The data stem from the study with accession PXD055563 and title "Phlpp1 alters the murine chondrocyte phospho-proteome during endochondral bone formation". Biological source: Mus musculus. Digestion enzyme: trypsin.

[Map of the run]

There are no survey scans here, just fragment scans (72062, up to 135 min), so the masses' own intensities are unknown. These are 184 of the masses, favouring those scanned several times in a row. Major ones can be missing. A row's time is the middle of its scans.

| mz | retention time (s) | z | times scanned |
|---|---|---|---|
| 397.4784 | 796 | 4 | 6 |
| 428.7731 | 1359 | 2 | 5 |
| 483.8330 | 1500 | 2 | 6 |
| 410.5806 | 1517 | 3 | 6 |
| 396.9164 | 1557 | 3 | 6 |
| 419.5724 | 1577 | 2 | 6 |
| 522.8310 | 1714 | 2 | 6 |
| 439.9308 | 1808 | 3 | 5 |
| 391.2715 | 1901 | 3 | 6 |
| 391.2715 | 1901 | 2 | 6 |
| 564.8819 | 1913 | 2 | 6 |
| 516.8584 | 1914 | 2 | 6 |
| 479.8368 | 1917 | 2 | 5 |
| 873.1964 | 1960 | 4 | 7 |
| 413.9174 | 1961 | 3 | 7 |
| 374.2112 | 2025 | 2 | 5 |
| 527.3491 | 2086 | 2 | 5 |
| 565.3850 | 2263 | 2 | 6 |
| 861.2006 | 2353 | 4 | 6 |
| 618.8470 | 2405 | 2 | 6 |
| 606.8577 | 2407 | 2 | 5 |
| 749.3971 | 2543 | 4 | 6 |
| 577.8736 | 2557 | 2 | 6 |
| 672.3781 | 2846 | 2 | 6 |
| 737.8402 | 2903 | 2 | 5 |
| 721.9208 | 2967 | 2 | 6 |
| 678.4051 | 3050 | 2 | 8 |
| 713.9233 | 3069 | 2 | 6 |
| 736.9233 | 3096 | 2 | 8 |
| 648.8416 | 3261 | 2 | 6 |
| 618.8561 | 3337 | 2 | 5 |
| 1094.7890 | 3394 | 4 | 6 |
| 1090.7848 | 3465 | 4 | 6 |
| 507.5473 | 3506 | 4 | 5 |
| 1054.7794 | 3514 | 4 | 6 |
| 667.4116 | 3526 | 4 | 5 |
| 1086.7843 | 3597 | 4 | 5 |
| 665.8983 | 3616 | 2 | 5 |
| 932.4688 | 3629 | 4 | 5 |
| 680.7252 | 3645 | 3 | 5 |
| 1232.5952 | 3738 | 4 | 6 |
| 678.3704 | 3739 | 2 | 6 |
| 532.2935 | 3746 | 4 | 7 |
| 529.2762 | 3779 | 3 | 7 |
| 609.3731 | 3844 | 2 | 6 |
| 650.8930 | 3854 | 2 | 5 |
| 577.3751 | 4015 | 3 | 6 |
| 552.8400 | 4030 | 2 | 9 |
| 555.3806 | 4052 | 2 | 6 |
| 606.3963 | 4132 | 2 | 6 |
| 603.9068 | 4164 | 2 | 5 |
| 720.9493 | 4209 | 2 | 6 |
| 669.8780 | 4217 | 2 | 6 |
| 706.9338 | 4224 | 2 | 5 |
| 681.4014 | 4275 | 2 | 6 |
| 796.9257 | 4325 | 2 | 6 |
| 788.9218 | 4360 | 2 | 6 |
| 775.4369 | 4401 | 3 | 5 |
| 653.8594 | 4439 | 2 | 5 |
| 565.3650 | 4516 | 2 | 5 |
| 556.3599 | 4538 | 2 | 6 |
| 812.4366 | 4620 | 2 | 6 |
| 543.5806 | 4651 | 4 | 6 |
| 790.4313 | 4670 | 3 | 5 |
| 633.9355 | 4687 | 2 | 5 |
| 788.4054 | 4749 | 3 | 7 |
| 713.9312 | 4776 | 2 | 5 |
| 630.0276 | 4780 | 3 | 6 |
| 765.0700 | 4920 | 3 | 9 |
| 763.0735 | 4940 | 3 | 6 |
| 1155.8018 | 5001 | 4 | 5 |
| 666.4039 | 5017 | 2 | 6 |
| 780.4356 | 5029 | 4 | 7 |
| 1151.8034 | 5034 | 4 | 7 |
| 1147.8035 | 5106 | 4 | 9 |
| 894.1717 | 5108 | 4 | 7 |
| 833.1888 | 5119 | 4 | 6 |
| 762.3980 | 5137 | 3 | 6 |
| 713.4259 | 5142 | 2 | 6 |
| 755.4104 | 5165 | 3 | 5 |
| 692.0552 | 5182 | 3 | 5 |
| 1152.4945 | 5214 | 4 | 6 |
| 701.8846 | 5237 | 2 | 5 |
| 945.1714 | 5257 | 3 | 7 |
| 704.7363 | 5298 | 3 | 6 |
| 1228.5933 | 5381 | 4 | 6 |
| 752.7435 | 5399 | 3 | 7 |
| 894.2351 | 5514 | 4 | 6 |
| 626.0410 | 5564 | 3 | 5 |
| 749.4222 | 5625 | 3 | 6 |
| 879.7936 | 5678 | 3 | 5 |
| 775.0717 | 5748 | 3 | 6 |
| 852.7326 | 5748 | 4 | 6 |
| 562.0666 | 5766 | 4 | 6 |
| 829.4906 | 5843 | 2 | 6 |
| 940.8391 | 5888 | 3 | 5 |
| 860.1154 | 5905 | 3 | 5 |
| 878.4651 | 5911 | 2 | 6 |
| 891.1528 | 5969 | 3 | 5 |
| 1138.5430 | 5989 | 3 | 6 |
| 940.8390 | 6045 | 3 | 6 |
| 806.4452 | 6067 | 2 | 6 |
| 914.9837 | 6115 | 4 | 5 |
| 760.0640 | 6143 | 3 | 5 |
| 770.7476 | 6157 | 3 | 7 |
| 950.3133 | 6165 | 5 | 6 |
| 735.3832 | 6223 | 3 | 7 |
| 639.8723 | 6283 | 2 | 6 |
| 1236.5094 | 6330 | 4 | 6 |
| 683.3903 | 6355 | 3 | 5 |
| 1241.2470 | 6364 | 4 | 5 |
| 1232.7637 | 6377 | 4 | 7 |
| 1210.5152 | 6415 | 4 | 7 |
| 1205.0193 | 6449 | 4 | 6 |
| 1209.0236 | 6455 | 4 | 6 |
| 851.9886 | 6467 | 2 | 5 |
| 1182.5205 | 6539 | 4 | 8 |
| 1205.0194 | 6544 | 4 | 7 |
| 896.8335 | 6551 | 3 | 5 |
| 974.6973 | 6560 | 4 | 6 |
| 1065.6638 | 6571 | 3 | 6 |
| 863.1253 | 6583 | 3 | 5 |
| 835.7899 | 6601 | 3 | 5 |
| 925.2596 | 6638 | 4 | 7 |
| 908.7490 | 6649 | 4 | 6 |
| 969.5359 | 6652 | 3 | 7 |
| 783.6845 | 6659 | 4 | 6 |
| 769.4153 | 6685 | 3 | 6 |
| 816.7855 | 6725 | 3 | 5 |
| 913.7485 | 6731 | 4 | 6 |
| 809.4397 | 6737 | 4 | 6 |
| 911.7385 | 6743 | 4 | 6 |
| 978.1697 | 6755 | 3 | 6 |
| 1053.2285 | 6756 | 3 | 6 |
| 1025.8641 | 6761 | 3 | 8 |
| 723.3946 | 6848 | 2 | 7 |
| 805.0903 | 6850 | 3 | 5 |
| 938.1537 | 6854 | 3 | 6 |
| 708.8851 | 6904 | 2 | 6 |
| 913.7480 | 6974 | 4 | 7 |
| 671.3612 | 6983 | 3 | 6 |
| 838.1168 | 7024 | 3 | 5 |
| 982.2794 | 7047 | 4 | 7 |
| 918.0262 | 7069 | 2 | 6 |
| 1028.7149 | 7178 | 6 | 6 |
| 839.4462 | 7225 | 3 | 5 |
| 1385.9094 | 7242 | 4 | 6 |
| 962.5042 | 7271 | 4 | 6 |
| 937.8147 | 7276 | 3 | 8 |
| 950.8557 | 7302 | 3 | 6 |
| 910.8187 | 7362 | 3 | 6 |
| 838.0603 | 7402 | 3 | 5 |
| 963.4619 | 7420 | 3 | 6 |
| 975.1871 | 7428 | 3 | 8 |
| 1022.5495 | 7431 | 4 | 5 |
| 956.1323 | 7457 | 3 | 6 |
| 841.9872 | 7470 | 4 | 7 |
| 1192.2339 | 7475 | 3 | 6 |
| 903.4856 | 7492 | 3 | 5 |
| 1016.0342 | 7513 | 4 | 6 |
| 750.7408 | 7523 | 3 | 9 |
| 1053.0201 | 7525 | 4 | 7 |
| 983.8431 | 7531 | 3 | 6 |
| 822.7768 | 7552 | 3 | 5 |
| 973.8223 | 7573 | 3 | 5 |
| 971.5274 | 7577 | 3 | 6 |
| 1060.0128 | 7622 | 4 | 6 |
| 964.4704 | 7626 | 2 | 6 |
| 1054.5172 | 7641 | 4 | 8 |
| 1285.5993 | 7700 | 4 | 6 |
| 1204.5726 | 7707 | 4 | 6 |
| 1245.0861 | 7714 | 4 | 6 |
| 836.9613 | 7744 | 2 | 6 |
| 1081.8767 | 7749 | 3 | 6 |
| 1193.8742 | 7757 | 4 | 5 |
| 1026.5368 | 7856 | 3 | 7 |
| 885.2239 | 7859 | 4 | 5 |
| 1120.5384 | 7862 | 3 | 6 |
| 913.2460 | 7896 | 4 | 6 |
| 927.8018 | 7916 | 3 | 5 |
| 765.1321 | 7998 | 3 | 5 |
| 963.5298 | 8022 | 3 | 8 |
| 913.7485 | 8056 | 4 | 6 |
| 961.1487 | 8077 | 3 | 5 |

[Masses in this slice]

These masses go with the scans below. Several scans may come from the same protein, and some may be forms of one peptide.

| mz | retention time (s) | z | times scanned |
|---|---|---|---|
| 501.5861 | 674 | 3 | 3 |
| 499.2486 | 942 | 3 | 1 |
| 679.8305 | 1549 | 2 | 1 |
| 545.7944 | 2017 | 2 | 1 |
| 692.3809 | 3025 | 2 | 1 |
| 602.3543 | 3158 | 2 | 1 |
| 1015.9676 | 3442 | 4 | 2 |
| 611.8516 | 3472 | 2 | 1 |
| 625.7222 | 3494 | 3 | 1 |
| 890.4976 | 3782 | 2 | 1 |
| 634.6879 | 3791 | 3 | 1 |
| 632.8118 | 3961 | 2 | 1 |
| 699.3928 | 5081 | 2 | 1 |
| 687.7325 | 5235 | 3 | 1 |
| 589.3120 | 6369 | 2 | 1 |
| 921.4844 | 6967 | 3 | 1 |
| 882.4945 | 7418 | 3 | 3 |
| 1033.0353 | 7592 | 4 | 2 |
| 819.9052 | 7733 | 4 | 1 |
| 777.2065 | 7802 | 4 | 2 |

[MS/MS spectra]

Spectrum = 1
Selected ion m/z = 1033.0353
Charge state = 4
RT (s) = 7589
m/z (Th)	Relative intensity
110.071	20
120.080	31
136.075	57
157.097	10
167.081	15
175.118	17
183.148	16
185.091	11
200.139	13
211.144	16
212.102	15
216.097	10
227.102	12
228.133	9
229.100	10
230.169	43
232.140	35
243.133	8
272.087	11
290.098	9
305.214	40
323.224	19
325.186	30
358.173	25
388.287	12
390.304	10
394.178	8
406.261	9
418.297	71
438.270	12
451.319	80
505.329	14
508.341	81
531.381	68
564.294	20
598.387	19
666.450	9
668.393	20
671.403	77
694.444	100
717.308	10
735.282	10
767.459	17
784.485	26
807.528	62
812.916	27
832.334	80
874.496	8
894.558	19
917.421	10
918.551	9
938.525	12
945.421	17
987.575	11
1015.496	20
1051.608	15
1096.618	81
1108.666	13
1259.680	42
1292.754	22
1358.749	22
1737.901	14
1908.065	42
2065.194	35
Peak assignments: 451.32 is y1+ +K[+304.2071]; 508.34 is y2+ +G; 671.40 is y3+ +Y; 784.49 is y4+ +L; 1108.67 is y7+ +PLN; 1292.75 is y9+ +PS; 418.30 is b1+ +[+304.2071]-L; 531.38 is b2+ +I; 694.44 is b3+ +Y; 807.53 is b4+ +I; 894.56 is b5+ +S; 1096.62 is b7+ +SD; 1259.68 is b8+ +Y; 1358.75 is b9+ +V; 767.46 is y4-NH3+; 390.30 is a1+; 666.45 is a3+; 157.10 is internal PS-CO; 167.08 is internal PS-H2O; 183.15 is internal IP-CO; 185.09 is internal PS; 200.14 is internal LN-CO; 211.14 is internal IP; 212.10 is internal NP; 216.10 is internal TN; 228.13 is internal LN; 272.09 is internal SSD-H2O; 290.10 is internal SSD; 325.19 is internal PLN; 358.17 is internal PPY; 438.27 is internal PLNL; 717.31 is internal PPYTEE; 735.28 is internal PYTEED; 120.08 is immonium F; 136.08 is immonium Y; 305.21 is tag ion
Candidate: [+304.2071]-LIYISSDYVFDGTNPPYTEEDIPSPLNLYGK[+304.2071]
Assignment confidence: 90%
Other contenders: none close
From: Methionine adenosyltransferase 2 subunit beta (Mat2b, Q99LB6)

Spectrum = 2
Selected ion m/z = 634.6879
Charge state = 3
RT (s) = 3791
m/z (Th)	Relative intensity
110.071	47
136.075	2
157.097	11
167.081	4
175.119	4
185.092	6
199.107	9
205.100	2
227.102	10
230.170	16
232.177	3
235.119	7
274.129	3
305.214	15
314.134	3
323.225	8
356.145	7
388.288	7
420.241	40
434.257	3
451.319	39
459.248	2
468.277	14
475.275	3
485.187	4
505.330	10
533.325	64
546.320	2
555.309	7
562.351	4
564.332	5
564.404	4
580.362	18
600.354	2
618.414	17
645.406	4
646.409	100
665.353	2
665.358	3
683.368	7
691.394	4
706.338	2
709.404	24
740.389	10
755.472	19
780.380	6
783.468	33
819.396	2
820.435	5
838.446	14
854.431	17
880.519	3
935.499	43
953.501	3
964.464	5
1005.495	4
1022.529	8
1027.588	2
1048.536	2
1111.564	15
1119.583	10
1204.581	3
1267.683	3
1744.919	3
Peak assignments: 451.32 is y1+ +K[+304.2071]; 580.36 is y2+ +E; 709.40 is y3+ +E; 838.45 is y4+ +E; 935.50 is y5+ +P; 1022.53 is y6+ +S; 1119.58 is y7+ +P; 420.24 is b1+ +[+304.2071]-D; 533.33 is b2+ +L; 646.41 is b3+ +L; 783.47 is b4+ +H; 880.52 is b5+ +P; 562.35 is y2-H2O+; 691.39 is y3-H2O+; 820.44 is y4-H2O+; 459.25 is y5-H2O++; 475.28 is b6-H2O++; 505.33 is a2+; 618.41 is a3+; 755.47 is a4+; 157.10 is internal PS-CO; 167.08 is internal PS-H2O; 185.09 is internal PS; 199.11 is internal PE-CO; 227.10 is internal PE; 235.12 is internal HP; 314.13 is internal SPE; 356.15 is internal PEE; 485.19 is internal PEEE; 110.07 is immonium H; 305.21 is tag ion
Candidate: [+304.2071]-DLLHPSPEEEK[+304.2071]
Assignment confidence: 99%
Other contenders: none close
From: Small ribosomal subunit protein eS27 (Rps27, Q6ZWU9)

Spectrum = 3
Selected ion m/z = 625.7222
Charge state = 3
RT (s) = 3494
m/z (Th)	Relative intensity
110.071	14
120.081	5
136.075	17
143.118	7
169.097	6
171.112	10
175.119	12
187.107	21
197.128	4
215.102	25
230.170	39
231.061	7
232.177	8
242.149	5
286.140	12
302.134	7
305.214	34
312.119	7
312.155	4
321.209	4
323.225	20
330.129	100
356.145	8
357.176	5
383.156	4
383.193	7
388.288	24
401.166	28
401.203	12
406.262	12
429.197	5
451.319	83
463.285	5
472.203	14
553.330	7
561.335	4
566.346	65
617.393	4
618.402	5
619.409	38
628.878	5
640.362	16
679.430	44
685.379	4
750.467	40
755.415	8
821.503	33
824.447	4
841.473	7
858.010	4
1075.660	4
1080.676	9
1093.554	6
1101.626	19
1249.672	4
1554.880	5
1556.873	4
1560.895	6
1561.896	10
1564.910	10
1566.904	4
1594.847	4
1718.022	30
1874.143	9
Peak assignments: 451.32 is y1+ +K[+304.2071]; 619.41 is y3+ +PA; 618.40 is y6++ +PSK[+304.2071]; 406.26 is b1+ +[+304.2071]-T; 553.33 is b2+ +F; 640.36 is b3+ +S; 824.45 is b5+ +PS; 628.88 is b6++ +K[+304.2071]; 120.08 is immonium F; 305.21 is tag ion
Candidate: [+304.2071]-TFSPSK[+304.2071]PAK[+304.2071]
Assignment confidence: 99%
Other contenders: none close
From: Vacuolar fusion protein CCZ1 homolog (Ccz1, Q8C1Y8)

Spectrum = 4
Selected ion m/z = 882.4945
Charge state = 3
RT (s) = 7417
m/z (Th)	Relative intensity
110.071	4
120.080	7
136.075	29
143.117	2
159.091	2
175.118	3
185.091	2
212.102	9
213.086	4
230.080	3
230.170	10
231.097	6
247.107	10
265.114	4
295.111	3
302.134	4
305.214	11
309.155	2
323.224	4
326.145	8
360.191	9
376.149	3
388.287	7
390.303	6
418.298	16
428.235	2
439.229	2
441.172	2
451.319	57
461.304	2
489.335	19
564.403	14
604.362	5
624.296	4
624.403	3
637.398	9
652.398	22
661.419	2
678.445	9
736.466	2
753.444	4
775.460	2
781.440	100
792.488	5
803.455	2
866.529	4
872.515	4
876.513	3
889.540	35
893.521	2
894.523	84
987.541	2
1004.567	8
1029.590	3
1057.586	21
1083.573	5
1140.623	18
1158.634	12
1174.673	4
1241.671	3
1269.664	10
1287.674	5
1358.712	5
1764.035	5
Peak assignments: 451.32 is y1+ +K[+304.2071]; 564.40 is y2+ +I; 678.45 is y3+ +N; 792.49 is y4+ +N; 889.54 is y5+ +P; 1004.57 is y6+ +D; 1174.67 is y8+ +GI; 418.30 is b1+ +[+304.2071]-L; 489.34 is b2+ +A; 652.40 is b3+ +Y; 781.44 is b4+ +E; 894.52 is b5+ +L; 1057.59 is b6+ +Y; 1158.63 is b7+ +T; 1287.67 is b8+ +E; 1358.71 is b9+ +A; 661.42 is y3-NH3+; 775.46 is y4-NH3+; 872.52 is y5-NH3+; 987.54 is y6-NH3+; 876.51 is b5-H2O+; 1140.62 is b7-H2O+; 1269.66 is b8-H2O+; 390.30 is a1+; 624.40 is a3+; 753.44 is a4+; 866.53 is a5+; 1029.59 is a6+; 185.09 is internal DP-CO; 212.10 is internal PN; 213.09 is internal DP; 231.10 is internal TE; 302.13 is internal TEA; 326.15 is internal PNN; 439.23 is internal PNNI; 441.17 is internal DPNN; 136.08 is immonium Y; 305.21 is tag ion
Candidate: [+304.2071]-LAYELYTEALGIDPNNIK[+304.2071]
Assignment confidence: 99%
Other contenders: none close
From: DnaJ homolog subfamily C member 7 (Dnajc7, Q9QYI3)

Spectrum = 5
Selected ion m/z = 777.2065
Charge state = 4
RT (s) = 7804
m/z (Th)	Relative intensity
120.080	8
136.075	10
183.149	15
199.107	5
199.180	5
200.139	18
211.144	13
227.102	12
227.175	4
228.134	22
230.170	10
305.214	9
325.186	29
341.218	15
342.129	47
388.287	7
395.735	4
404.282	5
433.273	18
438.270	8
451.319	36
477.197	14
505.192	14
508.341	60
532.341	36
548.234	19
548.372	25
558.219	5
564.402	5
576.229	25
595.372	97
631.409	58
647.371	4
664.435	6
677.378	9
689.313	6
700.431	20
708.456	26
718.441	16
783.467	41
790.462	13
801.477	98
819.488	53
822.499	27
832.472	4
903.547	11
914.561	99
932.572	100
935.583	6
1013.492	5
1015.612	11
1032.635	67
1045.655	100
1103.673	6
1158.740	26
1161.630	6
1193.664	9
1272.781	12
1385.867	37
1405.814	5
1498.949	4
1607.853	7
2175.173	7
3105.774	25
Peak assignments: 451.32 is y1+ +K[+304.2071]; 508.34 is y2+ +G; 595.37 is y3+ +S; 708.46 is y4+ +L; 822.50 is y5+ +N; 935.58 is y6+ +L; 1032.64 is y7+ +P; 1103.67 is y8+ +A; 1607.85 is y12+; 433.27 is b1+ +[+304.2071]-Q; 532.34 is b2+ +V; 631.41 is b3+ +V; 718.44 is b4+ +S; 819.49 is b5+ +T; 932.57 is b6+ +L; 1045.66 is b7+ +L; 1158.74 is b8+ +I; 1272.78 is b9+ +N; 1385.87 is b10+ +I; 1498.95 is b11+ +I; 1015.61 is y7-NH3+; 700.43 is b4-H2O+; 801.48 is b5-H2O+; 914.56 is b6-H2O+; 183.15 is internal IP-CO; 199.11 is internal PE-CO; 199.18 is internal LL-CO; 200.14 is internal IN-CO; 211.14 is internal IP; 227.10 is internal PE; 227.18 is internal LL; 228.13 is internal IN; 325.19 is internal PLN; 341.22 is internal LIN; 342.13 is internal PED; 438.27 is internal NIIP; 505.19 is internal PEDY; 576.23 is internal PEDYA; 136.08 is immonium Y; 305.21 is tag ion
Candidate: [+304.2071]-QVVSTLLINIIPEDYAPLNLSGK[+304.2071]
Assignment confidence: 99%
Other contenders: none close
From: DNA-directed RNA polymerase I subunit RPA1 (Polr1a, O35134)

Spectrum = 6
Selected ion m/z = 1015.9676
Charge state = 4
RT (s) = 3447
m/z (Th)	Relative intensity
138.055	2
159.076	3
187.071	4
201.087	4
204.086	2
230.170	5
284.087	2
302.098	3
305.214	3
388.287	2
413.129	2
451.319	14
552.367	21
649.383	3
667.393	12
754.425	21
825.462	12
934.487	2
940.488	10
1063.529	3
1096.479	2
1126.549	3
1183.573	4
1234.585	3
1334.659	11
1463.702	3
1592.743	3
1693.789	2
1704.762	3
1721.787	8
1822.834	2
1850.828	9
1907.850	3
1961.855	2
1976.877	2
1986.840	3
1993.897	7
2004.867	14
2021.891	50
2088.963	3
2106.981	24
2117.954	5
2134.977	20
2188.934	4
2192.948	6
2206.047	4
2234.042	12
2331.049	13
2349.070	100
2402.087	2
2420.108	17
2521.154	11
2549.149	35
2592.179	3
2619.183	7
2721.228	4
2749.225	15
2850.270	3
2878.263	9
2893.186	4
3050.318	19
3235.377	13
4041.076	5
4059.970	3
Peak assignments: 451.32 is y1+ +K[+304.2071]; 552.37 is y2+ +T; 667.39 is y3+ +D; 754.43 is y4+ +S; 825.46 is y5+ +A; 940.49 is y6+ +D; 1126.55 is y8+ +DA; 1183.57 is y9+ +G; 934.49 is b5+; 1063.53 is b6+ +E; 1334.66 is b8+ +RD; 1463.70 is b9+ +E; 1592.74 is b10+ +E; 1721.79 is b11+ +E; 1850.83 is b12+ +E; 1907.85 is b13+ +G; 2021.89 is b14+ +N; 2134.98 is b15+ +I; 2234.04 is b16+ +V; 2349.07 is b17+ +D; 2420.11 is b18+ +A; 2549.15 is b19+ +E; 2749.23 is b21+ +AE; 2878.26 is b22+ +E; 3050.32 is b24+ +GD; 649.38 is y3-H2O+; 1704.76 is b11-NH3+; 2004.87 is b14-NH3+; 2117.95 is b15-NH3+; 2331.05 is b17-H2O+; 2402.09 is b18-H2O+; 1693.79 is a11+; 1822.83 is a12+; 1993.90 is a14+; 2106.98 is a15+; 2206.05 is a16+; 2521.15 is a19+; 2721.23 is a21+; 2850.27 is a22+; 159.08 is internal AS; 187.07 is internal EG; 201.09 is internal AE; 284.09 is internal EGD-H2O; 302.10 is internal EGD; 305.21 is tag ion
Candidate: [+304.2071]-SQREEERDEEEEGNIVDAEAEEGDADASDTK[+304.2071]
Assignment confidence: 99%
Other contenders: none close
From: DNA-directed RNA polymerase I subunit RPA1 (Polr1a, O35134)

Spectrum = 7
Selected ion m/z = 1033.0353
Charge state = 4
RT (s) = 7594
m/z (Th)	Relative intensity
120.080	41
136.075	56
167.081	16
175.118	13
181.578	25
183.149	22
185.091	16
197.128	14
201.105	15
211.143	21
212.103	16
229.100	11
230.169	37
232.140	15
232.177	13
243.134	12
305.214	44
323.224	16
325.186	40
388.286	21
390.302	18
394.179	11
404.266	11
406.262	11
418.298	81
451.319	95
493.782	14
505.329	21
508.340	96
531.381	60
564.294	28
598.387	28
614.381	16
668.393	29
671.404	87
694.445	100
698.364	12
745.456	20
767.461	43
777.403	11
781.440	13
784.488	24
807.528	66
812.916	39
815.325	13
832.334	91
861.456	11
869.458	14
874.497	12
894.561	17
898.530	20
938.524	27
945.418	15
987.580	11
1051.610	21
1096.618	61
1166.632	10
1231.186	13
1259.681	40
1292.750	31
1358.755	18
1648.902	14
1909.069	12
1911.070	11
Same precursor as scan 1 and at about the same time. Shared peaks include that scan's b7+, b8+, b9+, y1+, y2+, y3+, y4+ and y9+.
Peak assignments: 451.32 is y1+ +K[+304.2071]; 508.34 is y2+ +G; 671.40 is y3+ +Y; 784.49 is y4+ +L; 898.53 is y5+ +N; 1292.75 is y9+; 418.30 is b1+ +[+304.2071]-L; 531.38 is b2+ +I; 694.45 is b3+ +Y; 807.53 is b4+ +I; 894.56 is b5+ +S; 1096.62 is b7+ +SD; 1259.68 is b8+ +Y; 1358.76 is b9+ +V; 767.46 is y4-NH3+; 390.30 is a1+; 167.08 is internal PS-H2O; 183.15 is internal IP-CO; 185.09 is internal PS; 211.14 is internal IP; 212.10 is internal NP; 325.19 is internal PLN; 120.08 is immonium F; 136.08 is immonium Y; 305.21 is tag ion
Candidate: [+304.2071]-LIYISSDYVFDGTNPPYTEEDIPSPLNLYGK[+304.2071]
Assignment confidence: 90%
Other contenders: none close
From: Methionine adenosyltransferase 2 subunit beta (Mat2b, Q99LB6)

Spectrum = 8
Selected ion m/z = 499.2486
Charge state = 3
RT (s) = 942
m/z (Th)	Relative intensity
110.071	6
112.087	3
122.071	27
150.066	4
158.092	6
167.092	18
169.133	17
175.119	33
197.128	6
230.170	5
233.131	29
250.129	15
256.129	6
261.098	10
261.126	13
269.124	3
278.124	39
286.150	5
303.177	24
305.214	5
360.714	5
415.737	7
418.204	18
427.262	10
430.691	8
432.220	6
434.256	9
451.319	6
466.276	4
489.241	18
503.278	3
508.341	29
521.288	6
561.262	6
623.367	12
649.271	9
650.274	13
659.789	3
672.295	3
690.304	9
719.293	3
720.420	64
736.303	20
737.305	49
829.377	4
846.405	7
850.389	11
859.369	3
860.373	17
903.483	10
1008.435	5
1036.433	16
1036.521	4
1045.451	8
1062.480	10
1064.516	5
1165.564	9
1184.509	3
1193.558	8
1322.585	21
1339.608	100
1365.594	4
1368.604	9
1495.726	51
Peak assignments: 175.12 is y1+ +R; 303.18 is y2+ +Q; 432.22 is y3+ +E; 561.26 is y4+ +E; 690.30 is y5+ +E; 846.41 is y6+ +R; 1062.48 is y8+ +SE; 434.26 is b1+ +[+304.2071]-E; 521.29 is b2+ +S; 1064.52 is b6+; 1193.56 is b7+ +E; 158.09 is y1-NH3+; 286.15 is y2-NH3+; 672.30 is y5-H2O+; 829.38 is y6-NH3+; 1045.45 is y8-NH3+; 503.28 is b2-H2O+; 1036.52 is a6+; 1165.56 is a7+; 1495.73 is p+; 112.09 is immonium R-NH3; 305.21 is tag ion
Candidate: [+304.2071]-ESEREEEQR
Assignment confidence: 99%
Other contenders: none close
From: Epidermal growth factor receptor substrate 15 (Eps15, P42567)

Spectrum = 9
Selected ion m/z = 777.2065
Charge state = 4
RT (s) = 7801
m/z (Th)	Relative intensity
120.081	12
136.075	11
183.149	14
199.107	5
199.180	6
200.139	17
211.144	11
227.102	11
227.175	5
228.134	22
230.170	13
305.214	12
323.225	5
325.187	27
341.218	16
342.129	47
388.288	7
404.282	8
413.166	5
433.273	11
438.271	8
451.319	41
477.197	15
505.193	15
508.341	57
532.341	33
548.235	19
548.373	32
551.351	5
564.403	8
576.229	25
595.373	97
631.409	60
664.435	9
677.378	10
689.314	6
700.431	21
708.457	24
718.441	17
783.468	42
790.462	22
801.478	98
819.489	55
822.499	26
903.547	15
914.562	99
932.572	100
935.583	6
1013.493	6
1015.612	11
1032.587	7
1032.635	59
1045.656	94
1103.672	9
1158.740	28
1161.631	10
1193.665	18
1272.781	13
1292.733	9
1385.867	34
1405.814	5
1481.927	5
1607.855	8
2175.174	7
The same precursor as scan 5 and at about the same time. Recurring here: scan 5's y2+, y3+, y4+, y5+, y6+, y7+, y8+ and y12+.
Peak assignments: 451.32 is y1+ +K[+304.2071]; 508.34 is y2+ +G; 595.37 is y3+ +S; 708.46 is y4+ +L; 822.50 is y5+ +N; 935.58 is y6+ +L; 1032.64 is y7+ +P; 1103.67 is y8+ +A; 1607.86 is y12+; 433.27 is b1+ +[+304.2071]-Q; 532.34 is b2+ +V; 631.41 is b3+ +V; 718.44 is b4+ +S; 819.49 is b5+ +T; 932.57 is b6+ +L; 1045.66 is b7+ +L; 1158.74 is b8+ +I; 1272.78 is b9+ +N; 1385.87 is b10+ +I; 1015.61 is y7-NH3+; 700.43 is b4-H2O+; 801.48 is b5-H2O+; 914.56 is b6-H2O+; 1481.93 is b11-NH3+; 183.15 is internal IP-CO; 199.11 is internal PE-CO; 199.18 is internal LL-CO; 200.14 is internal IN-CO; 211.14 is internal IP; 227.10 is internal PE; 227.18 is internal LL; 228.13 is internal IN; 325.19 is internal PLN; 341.22 is internal LIN; 342.13 is internal PED; 438.27 is internal NIIP; 505.19 is internal PEDY; 576.23 is internal PEDYA; 136.08 is immonium Y; 305.21 is tag ion
Candidate: [+304.2071]-QVVSTLLINIIPEDYAPLNLSGK[+304.2071]
Assignment confidence: 99%
Other contenders: none close
From: DNA-directed RNA polymerase I subunit RPA1 (Polr1a, O35134)

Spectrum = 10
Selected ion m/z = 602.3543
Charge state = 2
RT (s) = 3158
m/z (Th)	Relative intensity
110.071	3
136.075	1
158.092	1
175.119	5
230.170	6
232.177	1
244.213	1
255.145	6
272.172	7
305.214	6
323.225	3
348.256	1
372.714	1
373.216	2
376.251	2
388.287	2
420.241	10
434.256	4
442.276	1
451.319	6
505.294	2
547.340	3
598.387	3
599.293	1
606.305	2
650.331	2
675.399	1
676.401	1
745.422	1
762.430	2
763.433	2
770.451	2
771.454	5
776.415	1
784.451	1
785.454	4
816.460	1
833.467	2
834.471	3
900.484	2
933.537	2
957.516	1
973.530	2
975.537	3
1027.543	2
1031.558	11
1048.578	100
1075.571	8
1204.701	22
Peak assignments: 175.12 is y1+ +R; 272.17 is y2+ +P; 442.28 is y4+ +AV; 770.45 is y7+ +LQS; 434.26 is b1+ +[+304.2071]-E; 547.34 is b2+ +L; 675.40 is b3+ +Q; 762.43 is b4+ +S; 833.47 is b5+ +A; 158.09 is y1-NH3+; 255.15 is y2-NH3+; 305.21 is tag ion
Candidate: [+304.2071]-ELQSAVPR
Assignment confidence: 90%
Other contenders: none close
From: Bystin (Bysl, O54825)

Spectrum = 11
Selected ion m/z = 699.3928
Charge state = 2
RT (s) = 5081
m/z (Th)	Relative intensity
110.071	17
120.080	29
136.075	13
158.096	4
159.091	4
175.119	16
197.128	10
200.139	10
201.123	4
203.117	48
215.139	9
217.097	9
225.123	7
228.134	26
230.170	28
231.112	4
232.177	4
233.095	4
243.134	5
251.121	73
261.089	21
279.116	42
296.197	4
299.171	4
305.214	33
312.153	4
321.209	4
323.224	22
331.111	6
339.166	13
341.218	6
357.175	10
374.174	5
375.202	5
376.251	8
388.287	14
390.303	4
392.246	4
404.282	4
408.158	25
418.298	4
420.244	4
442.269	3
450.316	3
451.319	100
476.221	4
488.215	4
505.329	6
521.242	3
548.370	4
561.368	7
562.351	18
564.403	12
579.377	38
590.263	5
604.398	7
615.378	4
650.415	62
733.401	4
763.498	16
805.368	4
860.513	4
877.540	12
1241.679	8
Peak assignments: 451.32 is y1+ +K[+304.2071]; 579.38 is y2+ +Q; 650.42 is y3+ +A; 763.50 is y4+ +L; 877.54 is y5+ +N; 279.12 is b2+ +FM; 408.16 is b3+ +E; 521.24 is b4+ +L; 561.37 is y2-H2O+; 562.35 is y2-NH3+; 860.51 is y5-NH3+; 251.12 is a2+; 200.14 is internal LN-CO; 215.14 is internal EL-CO; 225.12 is internal EL-H2O; 228.13 is internal LN; 233.10 is internal ME-CO; 243.13 is internal EL; 261.09 is internal ME; 299.17 is internal NLA; 339.17 is internal ELN-H2O; 341.22 is internal LNL; 357.18 is internal ELN; 374.17 is internal MEL; 488.22 is internal MELN; 120.08 is immonium F; 305.21 is tag ion
Candidate: FMELNLAQK[+304.2071]
Assignment confidence: 99%
Other contenders: none close
From: Prefoldin subunit 3 (Vbp1, P61759)

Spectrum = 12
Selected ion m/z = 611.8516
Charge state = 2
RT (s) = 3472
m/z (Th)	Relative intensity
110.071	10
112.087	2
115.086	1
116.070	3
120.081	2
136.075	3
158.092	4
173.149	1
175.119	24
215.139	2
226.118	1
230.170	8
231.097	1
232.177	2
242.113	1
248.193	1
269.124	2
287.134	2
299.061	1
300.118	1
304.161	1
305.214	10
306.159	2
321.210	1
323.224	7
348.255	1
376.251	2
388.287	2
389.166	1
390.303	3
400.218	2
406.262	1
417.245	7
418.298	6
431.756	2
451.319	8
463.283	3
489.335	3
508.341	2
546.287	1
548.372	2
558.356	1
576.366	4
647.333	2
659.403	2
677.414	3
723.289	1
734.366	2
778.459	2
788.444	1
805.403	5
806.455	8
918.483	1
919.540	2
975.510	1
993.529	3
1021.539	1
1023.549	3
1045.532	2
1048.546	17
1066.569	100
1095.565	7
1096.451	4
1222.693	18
Peak assignments: 175.12 is y1+ +R; 304.16 is y2+ +E; 417.25 is y3+ +L; 546.29 is y4+ +E; 647.33 is y5+ +T; 734.37 is y6+ +S; 805.40 is y7+ +A; 418.30 is b1+ +[+304.2071]-L; 489.34 is b2+ +A; 576.37 is b3+ +S; 677.41 is b4+ +T; 806.46 is b5+ +E; 919.54 is b6+ +L; 158.09 is y1-NH3+; 287.13 is y2-NH3+; 400.22 is y3-NH3+; 558.36 is b3-H2O+; 659.40 is b4-H2O+; 788.44 is b5-H2O+; 390.30 is a1+; 548.37 is a3+; 778.46 is a5+; 1222.69 is p+; 389.17 is internal ASTE; 112.09 is immonium R-NH3; 305.21 is tag ion
Candidate: [+304.2071]-LASTELER
Assignment confidence: 99%
Other contenders: none close
From: Transcription factor JunB (Junb, P09450)

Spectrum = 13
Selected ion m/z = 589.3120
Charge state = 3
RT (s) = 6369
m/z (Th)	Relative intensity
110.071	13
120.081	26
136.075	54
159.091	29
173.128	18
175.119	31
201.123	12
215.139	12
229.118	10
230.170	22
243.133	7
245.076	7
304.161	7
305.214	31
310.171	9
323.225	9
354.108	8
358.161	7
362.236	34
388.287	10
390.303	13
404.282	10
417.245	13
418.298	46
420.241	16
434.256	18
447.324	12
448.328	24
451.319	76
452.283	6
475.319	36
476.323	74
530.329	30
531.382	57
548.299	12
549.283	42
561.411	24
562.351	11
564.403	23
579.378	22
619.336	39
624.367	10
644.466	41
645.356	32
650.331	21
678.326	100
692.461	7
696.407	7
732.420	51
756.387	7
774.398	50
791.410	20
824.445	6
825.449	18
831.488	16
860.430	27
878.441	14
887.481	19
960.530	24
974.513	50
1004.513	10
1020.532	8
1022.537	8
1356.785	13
Peak assignments: 175.12 is y1+ +R; 304.16 is y2+ +E; 417.25 is y3+ +I; 530.33 is y4+ +L; 645.36 is y5+ +D; 774.40 is y6+ +E; 887.48 is y7+ +L; 974.51 is y8+ +S; 434.26 is b1+ +[+304.2071]-E; 549.28 is b2+ +D; 678.33 is b3+ +E; 791.41 is b4+ +I; 878.44 is b5+ +S; 756.39 is y6-H2O+; 860.43 is b5-H2O+; 650.33 is a3+; 358.16 is internal DEI; 305.21 is tag ion
Candidate: [+304.2071]-EDEISLEDLIER picked at isotope +1
Assignment confidence: 99%
Other contenders: none close
From: Zinc finger CCCH domain-containing protein 15 (Zc3h15, Q3TIV5)

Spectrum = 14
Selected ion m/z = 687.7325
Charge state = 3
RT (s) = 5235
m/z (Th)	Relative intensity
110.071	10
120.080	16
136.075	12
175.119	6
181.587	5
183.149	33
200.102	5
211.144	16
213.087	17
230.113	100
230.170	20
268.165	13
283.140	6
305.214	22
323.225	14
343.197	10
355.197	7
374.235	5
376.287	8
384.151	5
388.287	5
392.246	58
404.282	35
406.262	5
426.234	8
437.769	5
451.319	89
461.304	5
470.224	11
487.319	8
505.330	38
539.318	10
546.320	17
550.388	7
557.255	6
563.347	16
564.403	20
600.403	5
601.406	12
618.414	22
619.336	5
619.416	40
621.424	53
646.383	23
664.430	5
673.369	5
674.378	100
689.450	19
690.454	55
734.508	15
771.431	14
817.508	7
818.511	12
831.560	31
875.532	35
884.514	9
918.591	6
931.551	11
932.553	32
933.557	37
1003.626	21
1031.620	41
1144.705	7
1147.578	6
Peak assignments: 451.32 is y1+ +K[+304.2071]; 564.40 is y2+ +L; 621.42 is y3+ +G; 734.51 is y4+ +L; 831.56 is y5+ +P; 918.59 is y6+ +S; 392.25 is b1+ +[+304.2071]-S; 546.32 is b3+ +PG; 674.38 is b4+ +Q; 771.43 is b5+ +P; 884.51 is b6+ +L; 461.30 is a2+; 646.38 is a4+; 268.17 is internal PLG; 283.14 is internal PGQ; 355.20 is internal PLGS; 470.22 is internal PLGSD; 557.26 is internal PLGSDS; 305.21 is tag ion
Candidate: [+304.2071]-SPGQPLGSDSPLGLK[+304.2071]
Assignment confidence: 99%
Other contenders: none close
From: tRNA (guanosine(18)-2'-O)-methyltransferase TARBP1 (Tarbp1, E9Q368)

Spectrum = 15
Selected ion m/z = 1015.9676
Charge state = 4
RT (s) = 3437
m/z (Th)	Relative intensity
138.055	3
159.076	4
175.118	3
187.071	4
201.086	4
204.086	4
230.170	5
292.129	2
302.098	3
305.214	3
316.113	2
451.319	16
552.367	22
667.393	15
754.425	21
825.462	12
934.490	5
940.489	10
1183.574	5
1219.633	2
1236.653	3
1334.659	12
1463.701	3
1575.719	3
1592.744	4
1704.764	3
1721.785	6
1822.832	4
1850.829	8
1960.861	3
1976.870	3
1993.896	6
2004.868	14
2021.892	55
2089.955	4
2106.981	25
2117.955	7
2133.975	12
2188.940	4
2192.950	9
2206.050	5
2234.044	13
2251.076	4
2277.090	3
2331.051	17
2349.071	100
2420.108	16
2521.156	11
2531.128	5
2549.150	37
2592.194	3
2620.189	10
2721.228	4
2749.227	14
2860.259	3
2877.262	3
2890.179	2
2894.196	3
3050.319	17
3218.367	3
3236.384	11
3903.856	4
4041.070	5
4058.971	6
The same precursor as scan 6 and at about the same time. The peaks in common include scan 6's b24+, y1+, y2+, y3+, y4+, y5+, y6+ and y9+.
Peak assignments: 451.32 is y1+ +K[+304.2071]; 552.37 is y2+ +T; 667.39 is y3+ +D; 754.43 is y4+ +S; 825.46 is y5+ +A; 940.49 is y6+ +D; 1183.57 is y9+ +GDA; 934.49 is b5+; 1219.63 is b7+ +ER; 1334.66 is b8+ +D; 1463.70 is b9+ +E; 1592.74 is b10+ +E; 1721.79 is b11+ +E; 1850.83 is b12+ +E; 2021.89 is b14+ +GN; 2234.04 is b16+ +IV; 2349.07 is b17+ +D; 2420.11 is b18+ +A; 2549.15 is b19+ +E; 2620.19 is b20+ +A; 2749.23 is b21+ +E; 3050.32 is b24+ +EGD; 3236.38 is b26+ +AD; 1575.72 is b10-NH3+; 1704.76 is b11-NH3+; 2004.87 is b14-NH3+; 2117.96 is b15-NH3+; 2331.05 is b17-H2O+; 2531.13 is b19-H2O+; 2860.26 is b22-H2O+; 3218.37 is b26-H2O+; 1822.83 is a12+; 1993.90 is a14+; 2206.05 is a16+; 2521.16 is a19+; 2592.19 is a20+; 2721.23 is a21+; 159.08 is internal AS; 187.07 is internal EG; 201.09 is internal AE; 302.10 is internal EGD; 316.11 is internal EEG; 305.21 is tag ion
Candidate: [+304.2071]-SQREEERDEEEEGNIVDAEAEEGDADASDTK[+304.2071]
Assignment confidence: 99%
Other contenders: none close
From: DNA-directed RNA polymerase I subunit RPA1 (Polr1a, O35134)

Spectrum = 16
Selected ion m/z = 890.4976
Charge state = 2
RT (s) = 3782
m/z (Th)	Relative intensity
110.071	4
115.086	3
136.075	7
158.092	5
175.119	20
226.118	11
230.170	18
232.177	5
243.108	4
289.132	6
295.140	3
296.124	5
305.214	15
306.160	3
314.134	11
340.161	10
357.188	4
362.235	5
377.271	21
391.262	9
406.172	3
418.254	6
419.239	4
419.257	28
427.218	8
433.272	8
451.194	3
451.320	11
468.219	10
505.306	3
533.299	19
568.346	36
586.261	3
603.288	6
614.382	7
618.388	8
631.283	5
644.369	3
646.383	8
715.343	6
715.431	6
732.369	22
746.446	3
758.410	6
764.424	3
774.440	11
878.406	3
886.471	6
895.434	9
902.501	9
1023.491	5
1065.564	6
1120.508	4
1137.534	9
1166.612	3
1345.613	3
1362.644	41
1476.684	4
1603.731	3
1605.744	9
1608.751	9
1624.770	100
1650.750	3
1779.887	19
Peak assignments: 451.32 is y1+ +K[+304.2071]; 614.38 is y2+ +Y; 715.43 is y3+ +T; 362.24 is b1+ +[+304.2071]-G; 419.26 is b2+ +G; 533.30 is b3+ +N; 646.38 is b4+ +I; 774.44 is b5+ +Q; 902.50 is b6+ +Q; 1065.56 is b7+ +Y; 1166.61 is b8+ +T; 391.26 is a2+; 505.31 is a3+; 618.39 is a4+; 746.45 is a5+; 136.08 is immonium Y; 305.21 is tag ion
Candidate: [+304.2071]-GGNIQQYTYK[+304.2071]
Assignment confidence: 99%
Other contenders: none close
From: Proteoglycan 4 (Prg4, Q9JM99)

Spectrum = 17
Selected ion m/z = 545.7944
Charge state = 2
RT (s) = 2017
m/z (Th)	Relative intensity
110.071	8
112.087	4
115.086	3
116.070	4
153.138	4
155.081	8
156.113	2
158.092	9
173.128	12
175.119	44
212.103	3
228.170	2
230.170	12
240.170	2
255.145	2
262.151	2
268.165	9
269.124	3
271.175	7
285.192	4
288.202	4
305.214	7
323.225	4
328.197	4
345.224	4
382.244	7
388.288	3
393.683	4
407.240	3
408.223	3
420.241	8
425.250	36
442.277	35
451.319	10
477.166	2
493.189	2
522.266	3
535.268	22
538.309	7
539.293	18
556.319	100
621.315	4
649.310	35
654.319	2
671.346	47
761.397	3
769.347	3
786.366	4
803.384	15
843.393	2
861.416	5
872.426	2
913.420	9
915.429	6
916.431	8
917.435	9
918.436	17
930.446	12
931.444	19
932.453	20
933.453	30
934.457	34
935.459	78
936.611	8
Peak assignments: 175.12 is y1+ +R; 288.20 is y2+ +L; 345.22 is y3+ +G; 442.28 is y4+ +P; 556.32 is y5+ +N; 671.35 is y6+ +D; 420.24 is b1+ +[+304.2071]-D; 535.27 is b2+ +D; 649.31 is b3+ +N; 803.38 is b5+ +PG; 158.09 is y1-NH3+; 271.18 is y2-NH3+; 328.20 is y3-NH3+; 425.25 is y4-NH3+; 539.29 is y5-NH3+; 654.32 is y6-NH3+; 786.37 is b5-NH3+; 621.32 is a3+; 155.08 is internal PG; 212.10 is internal NP; 268.17 is internal PGL; 269.12 is internal NPG; 112.09 is immonium R-NH3; 305.21 is tag ion
Candidate: [+304.2071]-DDNPGLR
Assignment confidence: 99%
Other contenders: none close
From: RNA 3'-terminal phosphate cyclase-like protein (Rcl1, Q9JJT0)

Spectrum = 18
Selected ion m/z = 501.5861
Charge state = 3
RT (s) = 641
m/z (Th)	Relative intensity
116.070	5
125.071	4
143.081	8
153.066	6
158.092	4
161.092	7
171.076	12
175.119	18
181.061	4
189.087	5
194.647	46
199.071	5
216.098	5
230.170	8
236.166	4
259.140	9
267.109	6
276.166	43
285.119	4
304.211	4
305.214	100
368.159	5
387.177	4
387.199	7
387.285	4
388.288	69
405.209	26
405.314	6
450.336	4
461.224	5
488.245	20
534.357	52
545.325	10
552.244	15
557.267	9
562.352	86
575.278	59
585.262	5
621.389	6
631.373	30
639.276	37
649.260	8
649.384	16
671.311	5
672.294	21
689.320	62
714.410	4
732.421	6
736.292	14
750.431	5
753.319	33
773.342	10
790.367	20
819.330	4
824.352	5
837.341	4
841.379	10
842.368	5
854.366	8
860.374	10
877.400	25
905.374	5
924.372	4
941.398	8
Peak assignments: 175.12 is y1+ +R; 276.17 is y2+ +T; 405.21 is y3+ +E; 552.24 is y4+ +M[+15.9949]; 639.28 is y5+ +S; 753.32 is y6+ +N; 854.37 is y7+ +T; 941.40 is y8+ +S; 562.35 is b2+ +K[+304.2071]E; 649.38 is b3+ +S; 750.43 is b4+ +T; 158.09 is y1-NH3+; 259.14 is y2-NH3+; 387.20 is y3-H2O+; 488.25 is y4-CH4SO+; 575.28 is y5-CH4SO+; 689.32 is y6-CH4SO+; 736.29 is y6-NH3+; 368.16 is y6-H2O++; 790.37 is y7-CH4SO+; 837.34 is y7-NH3+; 877.40 is y8-CH4SO+; 924.37 is y8-NH3+; 545.33 is b2-NH3+; 631.37 is b3-H2O+; 732.42 is b4-H2O+; 405.31 is a1+; 534.36 is a2+; 621.39 is a3+; 161.09 is internal ST-CO; 171.08 is internal ST-H2O; 189.09 is internal ST; 216.10 is internal TN; 305.21 is tag ion
Candidate: K[+304.2071]ESTNSM[+15.9949]ETR
Assignment confidence: 85%
Other contenders: [+304.2071]-KESTNSM[+15.9949]ETR, 10%
The doubt is over which residue is modified.
From: Prefoldin subunit 3 (Vbp1, P61759)

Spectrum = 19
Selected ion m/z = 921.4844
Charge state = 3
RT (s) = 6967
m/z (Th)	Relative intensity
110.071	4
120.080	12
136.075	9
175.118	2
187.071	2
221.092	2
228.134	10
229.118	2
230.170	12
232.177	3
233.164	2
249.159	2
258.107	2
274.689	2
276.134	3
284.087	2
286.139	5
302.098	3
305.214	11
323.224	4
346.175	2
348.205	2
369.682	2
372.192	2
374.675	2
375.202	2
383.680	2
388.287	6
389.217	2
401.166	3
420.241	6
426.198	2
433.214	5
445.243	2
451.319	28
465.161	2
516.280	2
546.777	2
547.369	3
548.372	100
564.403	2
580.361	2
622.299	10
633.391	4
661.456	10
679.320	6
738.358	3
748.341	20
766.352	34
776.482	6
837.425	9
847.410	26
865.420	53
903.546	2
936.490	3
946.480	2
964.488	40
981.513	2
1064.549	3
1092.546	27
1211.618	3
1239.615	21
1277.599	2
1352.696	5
Peak assignments: 451.32 is y1+ +K[+304.2071]; 548.37 is y2+ +P; 274.69 is y2++; 661.46 is y3+ +I; 776.48 is y4+ +D; 420.24 is b1+ +[+304.2071]-D; 622.30 is b3+ +SD; 679.32 is b4+ +G; 766.35 is b5+ +S; 865.42 is b6+ +V; 964.49 is b7+ +V; 1092.55 is b8+ +Q; 1239.62 is b9+ +F; 1352.70 is b10+ +L; 748.34 is b5-H2O+; 847.41 is b6-H2O+; 946.48 is b7-H2O+; 738.36 is a5+; 837.43 is a6+; 936.49 is a7+; 1064.55 is a8+; 1211.62 is a9+; 187.07 is internal GE; 221.09 is internal YG; 228.13 is internal VQ; 229.12 is internal LD; 276.13 is internal QF; 284.09 is internal GED-H2O; 286.14 is internal DGL; 302.10 is internal GED; 375.20 is internal VQF; 389.22 is internal QFL; 401.17 is internal DGLD; 465.16 is internal YGED; 120.08 is immonium F; 136.08 is immonium Y; 305.21 is tag ion
Candidate: [+304.2071]-DSDGSVVQFLYGEDGLDIPK[+304.2071]
Assignment confidence: 99%
Other contenders: none close
From: DNA-directed RNA polymerase I subunit RPA1 (Polr1a, O35134)

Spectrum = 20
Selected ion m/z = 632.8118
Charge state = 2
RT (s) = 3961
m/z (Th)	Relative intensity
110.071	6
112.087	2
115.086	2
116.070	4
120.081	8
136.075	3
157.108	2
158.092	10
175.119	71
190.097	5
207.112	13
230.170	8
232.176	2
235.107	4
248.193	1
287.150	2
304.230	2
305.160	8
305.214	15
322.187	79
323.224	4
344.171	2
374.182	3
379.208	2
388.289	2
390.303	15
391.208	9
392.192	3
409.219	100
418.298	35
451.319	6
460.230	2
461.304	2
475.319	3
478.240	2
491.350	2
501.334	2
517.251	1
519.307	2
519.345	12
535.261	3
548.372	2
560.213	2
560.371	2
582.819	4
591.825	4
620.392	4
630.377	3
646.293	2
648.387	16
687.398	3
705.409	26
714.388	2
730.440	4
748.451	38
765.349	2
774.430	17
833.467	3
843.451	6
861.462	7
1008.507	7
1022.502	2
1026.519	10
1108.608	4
Peak assignments: 175.12 is y1+ +R; 322.19 is y2+ +F; 409.22 is y3+ +S; 560.21 is y4+ +C[+47.9847]; 418.30 is b1+ +[+304.2071]-L; 519.35 is b2+ +T; 648.39 is b3+ +E; 705.41 is b4+ +G; 157.11 is y1-H2O+; 158.09 is y1-NH3+; 305.16 is y2-NH3+; 391.21 is y3-H2O+; 392.19 is y3-NH3+; 501.33 is b2-H2O+; 630.38 is b3-H2O+; 687.40 is b4-H2O+; 390.30 is a1+; 491.35 is a2+; 620.39 is a3+; 207.11 is internal SF-CO; 235.11 is internal SF; 112.09 is immonium R-NH3; 120.08 is immonium F; 305.21 is tag ion
Candidate: [+304.2071]-LTEGC[+47.9847]SFR
Assignment confidence: 90%
Other contenders: none close
From: Small ribosomal subunit protein eS27 (Rps27, Q6ZWU9) (or a close relative)

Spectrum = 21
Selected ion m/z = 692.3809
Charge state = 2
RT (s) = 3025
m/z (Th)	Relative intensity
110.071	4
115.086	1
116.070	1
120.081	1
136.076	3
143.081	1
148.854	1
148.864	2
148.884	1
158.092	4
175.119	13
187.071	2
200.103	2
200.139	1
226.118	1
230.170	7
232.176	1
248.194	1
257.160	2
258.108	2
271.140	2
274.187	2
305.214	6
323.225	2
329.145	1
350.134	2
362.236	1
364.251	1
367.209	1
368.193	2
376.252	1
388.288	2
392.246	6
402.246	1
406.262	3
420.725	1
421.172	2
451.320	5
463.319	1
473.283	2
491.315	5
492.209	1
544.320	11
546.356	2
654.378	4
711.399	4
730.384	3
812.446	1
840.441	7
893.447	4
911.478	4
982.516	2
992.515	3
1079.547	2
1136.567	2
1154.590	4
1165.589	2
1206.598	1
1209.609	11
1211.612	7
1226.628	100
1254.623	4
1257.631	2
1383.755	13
Peak assignments: 175.12 is y1+ +R; 274.19 is y2+ +V; 402.25 is y3+ +Q; 473.28 is y4+ +A; 544.32 is y5+ +A; 730.38 is y7+ +GE; 893.45 is y8+ +Y; 992.52 is y9+ +V; 392.25 is b1+ +[+304.2071]-S; 491.32 is b2+ +V; 654.38 is b3+ +Y; 711.40 is b4+ +G; 840.44 is b5+ +E; 911.48 is b6+ +A; 982.52 is b7+ +A; 158.09 is y1-NH3+; 257.16 is y2-NH3+; 364.25 is a1+; 463.32 is a2+; 812.45 is a5+; 1383.76 is p+; 258.11 is internal GEA; 271.14 is internal AAQ; 329.15 is internal GEAA; 350.13 is internal YGE; 421.17 is internal YGEA; 136.08 is immonium Y; 305.21 is tag ion
Candidate: [+304.2071]-SVYGEAAQVR
Assignment confidence: 99%
Other contenders: none close
From: Proteoglycan 4 (Prg4, Q9JM99)

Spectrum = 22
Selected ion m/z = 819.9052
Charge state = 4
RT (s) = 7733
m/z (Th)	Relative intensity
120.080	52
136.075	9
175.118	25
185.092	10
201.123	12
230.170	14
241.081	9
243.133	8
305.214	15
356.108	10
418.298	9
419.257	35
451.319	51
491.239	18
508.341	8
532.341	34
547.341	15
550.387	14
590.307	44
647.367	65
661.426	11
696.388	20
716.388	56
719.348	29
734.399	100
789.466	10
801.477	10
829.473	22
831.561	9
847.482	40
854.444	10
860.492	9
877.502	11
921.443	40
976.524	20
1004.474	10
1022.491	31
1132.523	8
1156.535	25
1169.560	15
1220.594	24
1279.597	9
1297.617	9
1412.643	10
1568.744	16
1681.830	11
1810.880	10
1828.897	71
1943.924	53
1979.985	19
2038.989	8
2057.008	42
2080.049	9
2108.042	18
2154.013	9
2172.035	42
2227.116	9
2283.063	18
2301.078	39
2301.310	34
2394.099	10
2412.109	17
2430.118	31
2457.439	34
Peak assignments: 175.12 is y1+ +R; 491.24 is y4+ +NMA; 590.31 is y5+ +V; 719.35 is y6+ +E; 921.44 is y8+ +TT; 1022.49 is y9+ +T; 1169.56 is y10+ +F; 1297.62 is y11+ +Q; 1412.64 is y12+ +D; 1568.74 is y13+ +R; 1681.83 is y14+ +L; 1828.90 is y15+ +F; 1943.92 is y16+ +D; 2057.01 is y17+ +L; 2172.04 is y18+ +D; 2301.08 is y19+ +E; 2430.12 is y20+ +E; 419.26 is b1+ +[+304.2071]-N; 532.34 is b2+ +L; 647.37 is b3+ +D; 734.40 is b4+ +S; 847.48 is b5+ +L; 976.52 is b6+ +E; 1220.59 is b8+ +ED; 1979.99 is b14+; 2108.04 is b15+ +Q; 1004.47 is y9-H2O+; 1279.60 is y11-H2O+; 1810.88 is y15-H2O+; 2038.99 is y17-H2O+; 2154.01 is y18-H2O+; 2283.06 is y19-H2O+; 2412.11 is y20-H2O+; 716.39 is b4-H2O+; 829.47 is b5-H2O+; 2080.05 is a15+; 201.12 is internal SL; 243.13 is internal LE; 120.08 is immonium F; 305.21 is tag ion
Candidate: [+304.2071]-NLDSLEEDLDFLRDQFTTTEVNMAR
Assignment confidence: 99%
Other contenders: none close
From: Prefoldin subunit 3 (Vbp1, P61759)

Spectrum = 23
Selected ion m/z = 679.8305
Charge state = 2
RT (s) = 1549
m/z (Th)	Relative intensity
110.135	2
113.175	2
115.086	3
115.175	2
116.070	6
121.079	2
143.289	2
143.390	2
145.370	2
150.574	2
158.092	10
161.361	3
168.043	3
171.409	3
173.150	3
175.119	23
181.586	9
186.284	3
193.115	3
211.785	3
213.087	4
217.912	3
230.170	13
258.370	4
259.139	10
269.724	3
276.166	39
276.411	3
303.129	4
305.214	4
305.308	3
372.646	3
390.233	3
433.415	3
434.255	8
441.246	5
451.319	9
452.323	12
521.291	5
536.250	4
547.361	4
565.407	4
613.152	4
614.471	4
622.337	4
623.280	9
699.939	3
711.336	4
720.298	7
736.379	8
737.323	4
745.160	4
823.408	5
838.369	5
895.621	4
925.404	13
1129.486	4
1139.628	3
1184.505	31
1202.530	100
Peak assignments: 175.12 is y1+ +R; 276.17 is y2+ +T; 536.25 is y4+ +ME; 623.28 is y5+ +S; 737.32 is y6+ +N; 838.37 is y7+ +T; 925.40 is y8+ +S; 434.26 is b1+ +[+304.2071]-E; 521.29 is b2+ +S; 622.34 is b3+ +T; 736.38 is b4+ +N; 823.41 is b5+ +S; 158.09 is y1-NH3+; 259.14 is y2-NH3+; 720.30 is y6-NH3+; 303.13 is internal STN; 305.21 is tag ion
Candidate: [+304.2071]-ESTNSMETR
Assignment confidence: 99%
Other contenders: none close
From: Prefoldin subunit 3 (Vbp1, P61759)

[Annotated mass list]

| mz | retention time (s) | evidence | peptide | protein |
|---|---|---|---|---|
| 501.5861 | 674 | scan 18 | K[+304.2071]ESTNSM[+15.9949]ETR (site uncertain) | Vbp1 |
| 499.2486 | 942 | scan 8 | [+304.2071]-ESEREEEQR | Eps15 |
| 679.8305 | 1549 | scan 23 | [+304.2071]-ESTNSMETR | Vbp1 |
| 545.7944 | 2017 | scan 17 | [+304.2071]-DDNPGLR | Rcl1 |
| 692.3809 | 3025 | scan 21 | [+304.2071]-SVYGEAAQVR | Prg4 |
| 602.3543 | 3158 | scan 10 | [+304.2071]-ELQSAVPR | Bysl |
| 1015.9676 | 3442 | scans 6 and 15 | [+304.2071]-SQREEERDEEEEGNIVDAEAEEGDADASDTK[+304.2071] | Polr1a |
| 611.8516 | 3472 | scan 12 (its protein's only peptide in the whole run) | [+304.2071]-LASTELER | Junb (rests on one peptide) |
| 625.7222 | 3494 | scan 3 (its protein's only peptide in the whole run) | [+304.2071]-TFSPSK[+304.2071]PAK[+304.2071] | Ccz1 (rests on one peptide) |
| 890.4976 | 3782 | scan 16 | [+304.2071]-GGNIQQYTYK[+304.2071] | Prg4 |
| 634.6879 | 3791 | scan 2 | [+304.2071]-DLLHPSPEEEK[+304.2071] | Rps27 |
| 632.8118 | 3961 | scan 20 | [+304.2071]-LTEGC[+47.9847]SFR | Rps27 (or a close relative) |
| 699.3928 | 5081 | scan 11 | FMELNLAQK[+304.2071] | Vbp1 |
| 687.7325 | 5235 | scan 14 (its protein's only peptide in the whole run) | [+304.2071]-SPGQPLGSDSPLGLK[+304.2071] | Tarbp1 (rests on one peptide) |
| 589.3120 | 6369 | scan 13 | [+304.2071]-EDEISLEDLIER picked at isotope +1 | Zc3h15 |
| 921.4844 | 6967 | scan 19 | [+304.2071]-DSDGSVVQFLYGEDGLDIPK[+304.2071] | Polr1a |
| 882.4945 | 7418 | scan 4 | [+304.2071]-LAYELYTEALGIDPNNIK[+304.2071] | Dnajc7 |
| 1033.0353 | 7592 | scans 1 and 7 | [+304.2071]-LIYISSDYVFDGTNPPYTEEDIPSPLNLYGK[+304.2071] | Mat2b |
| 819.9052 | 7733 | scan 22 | [+304.2071]-NLDSLEEDLDFLRDQFTTTEVNMAR | Vbp1 |
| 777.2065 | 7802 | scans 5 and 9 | [+304.2071]-QVVSTLLINIIPEDYAPLNLSGK[+304.2071] | Polr1a |

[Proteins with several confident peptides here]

- Scans 2 and 20: 2 peptides of Small ribosomal subunit protein eS27 (Rps27, Q6ZWU9). These scans cover residues 6-16 and 73-80 of its 84 residues. 1 of the peptides could also come from a close relative.
- Scans 5, 6, 9, 15 and 19: 3 peptides of DNA-directed RNA polymerase I subunit RPA1 (Polr1a, O35134). These scans cover residues 693-715, 1016-1035 and 1393-1423 of its 1717 residues.
- Scans 11, 18, 22 and 23: 4 peptides of Prefoldin subunit 3 (Vbp1, P61759). These scans cover residues 61-69, 94-103 and 153-177 of its 196 residues.
- Scans 16 and 21: 2 peptides of Proteoglycan 4 (Prg4, Q9JM99). These scans cover residues 914-923 and 940-949 of its 1054 residues.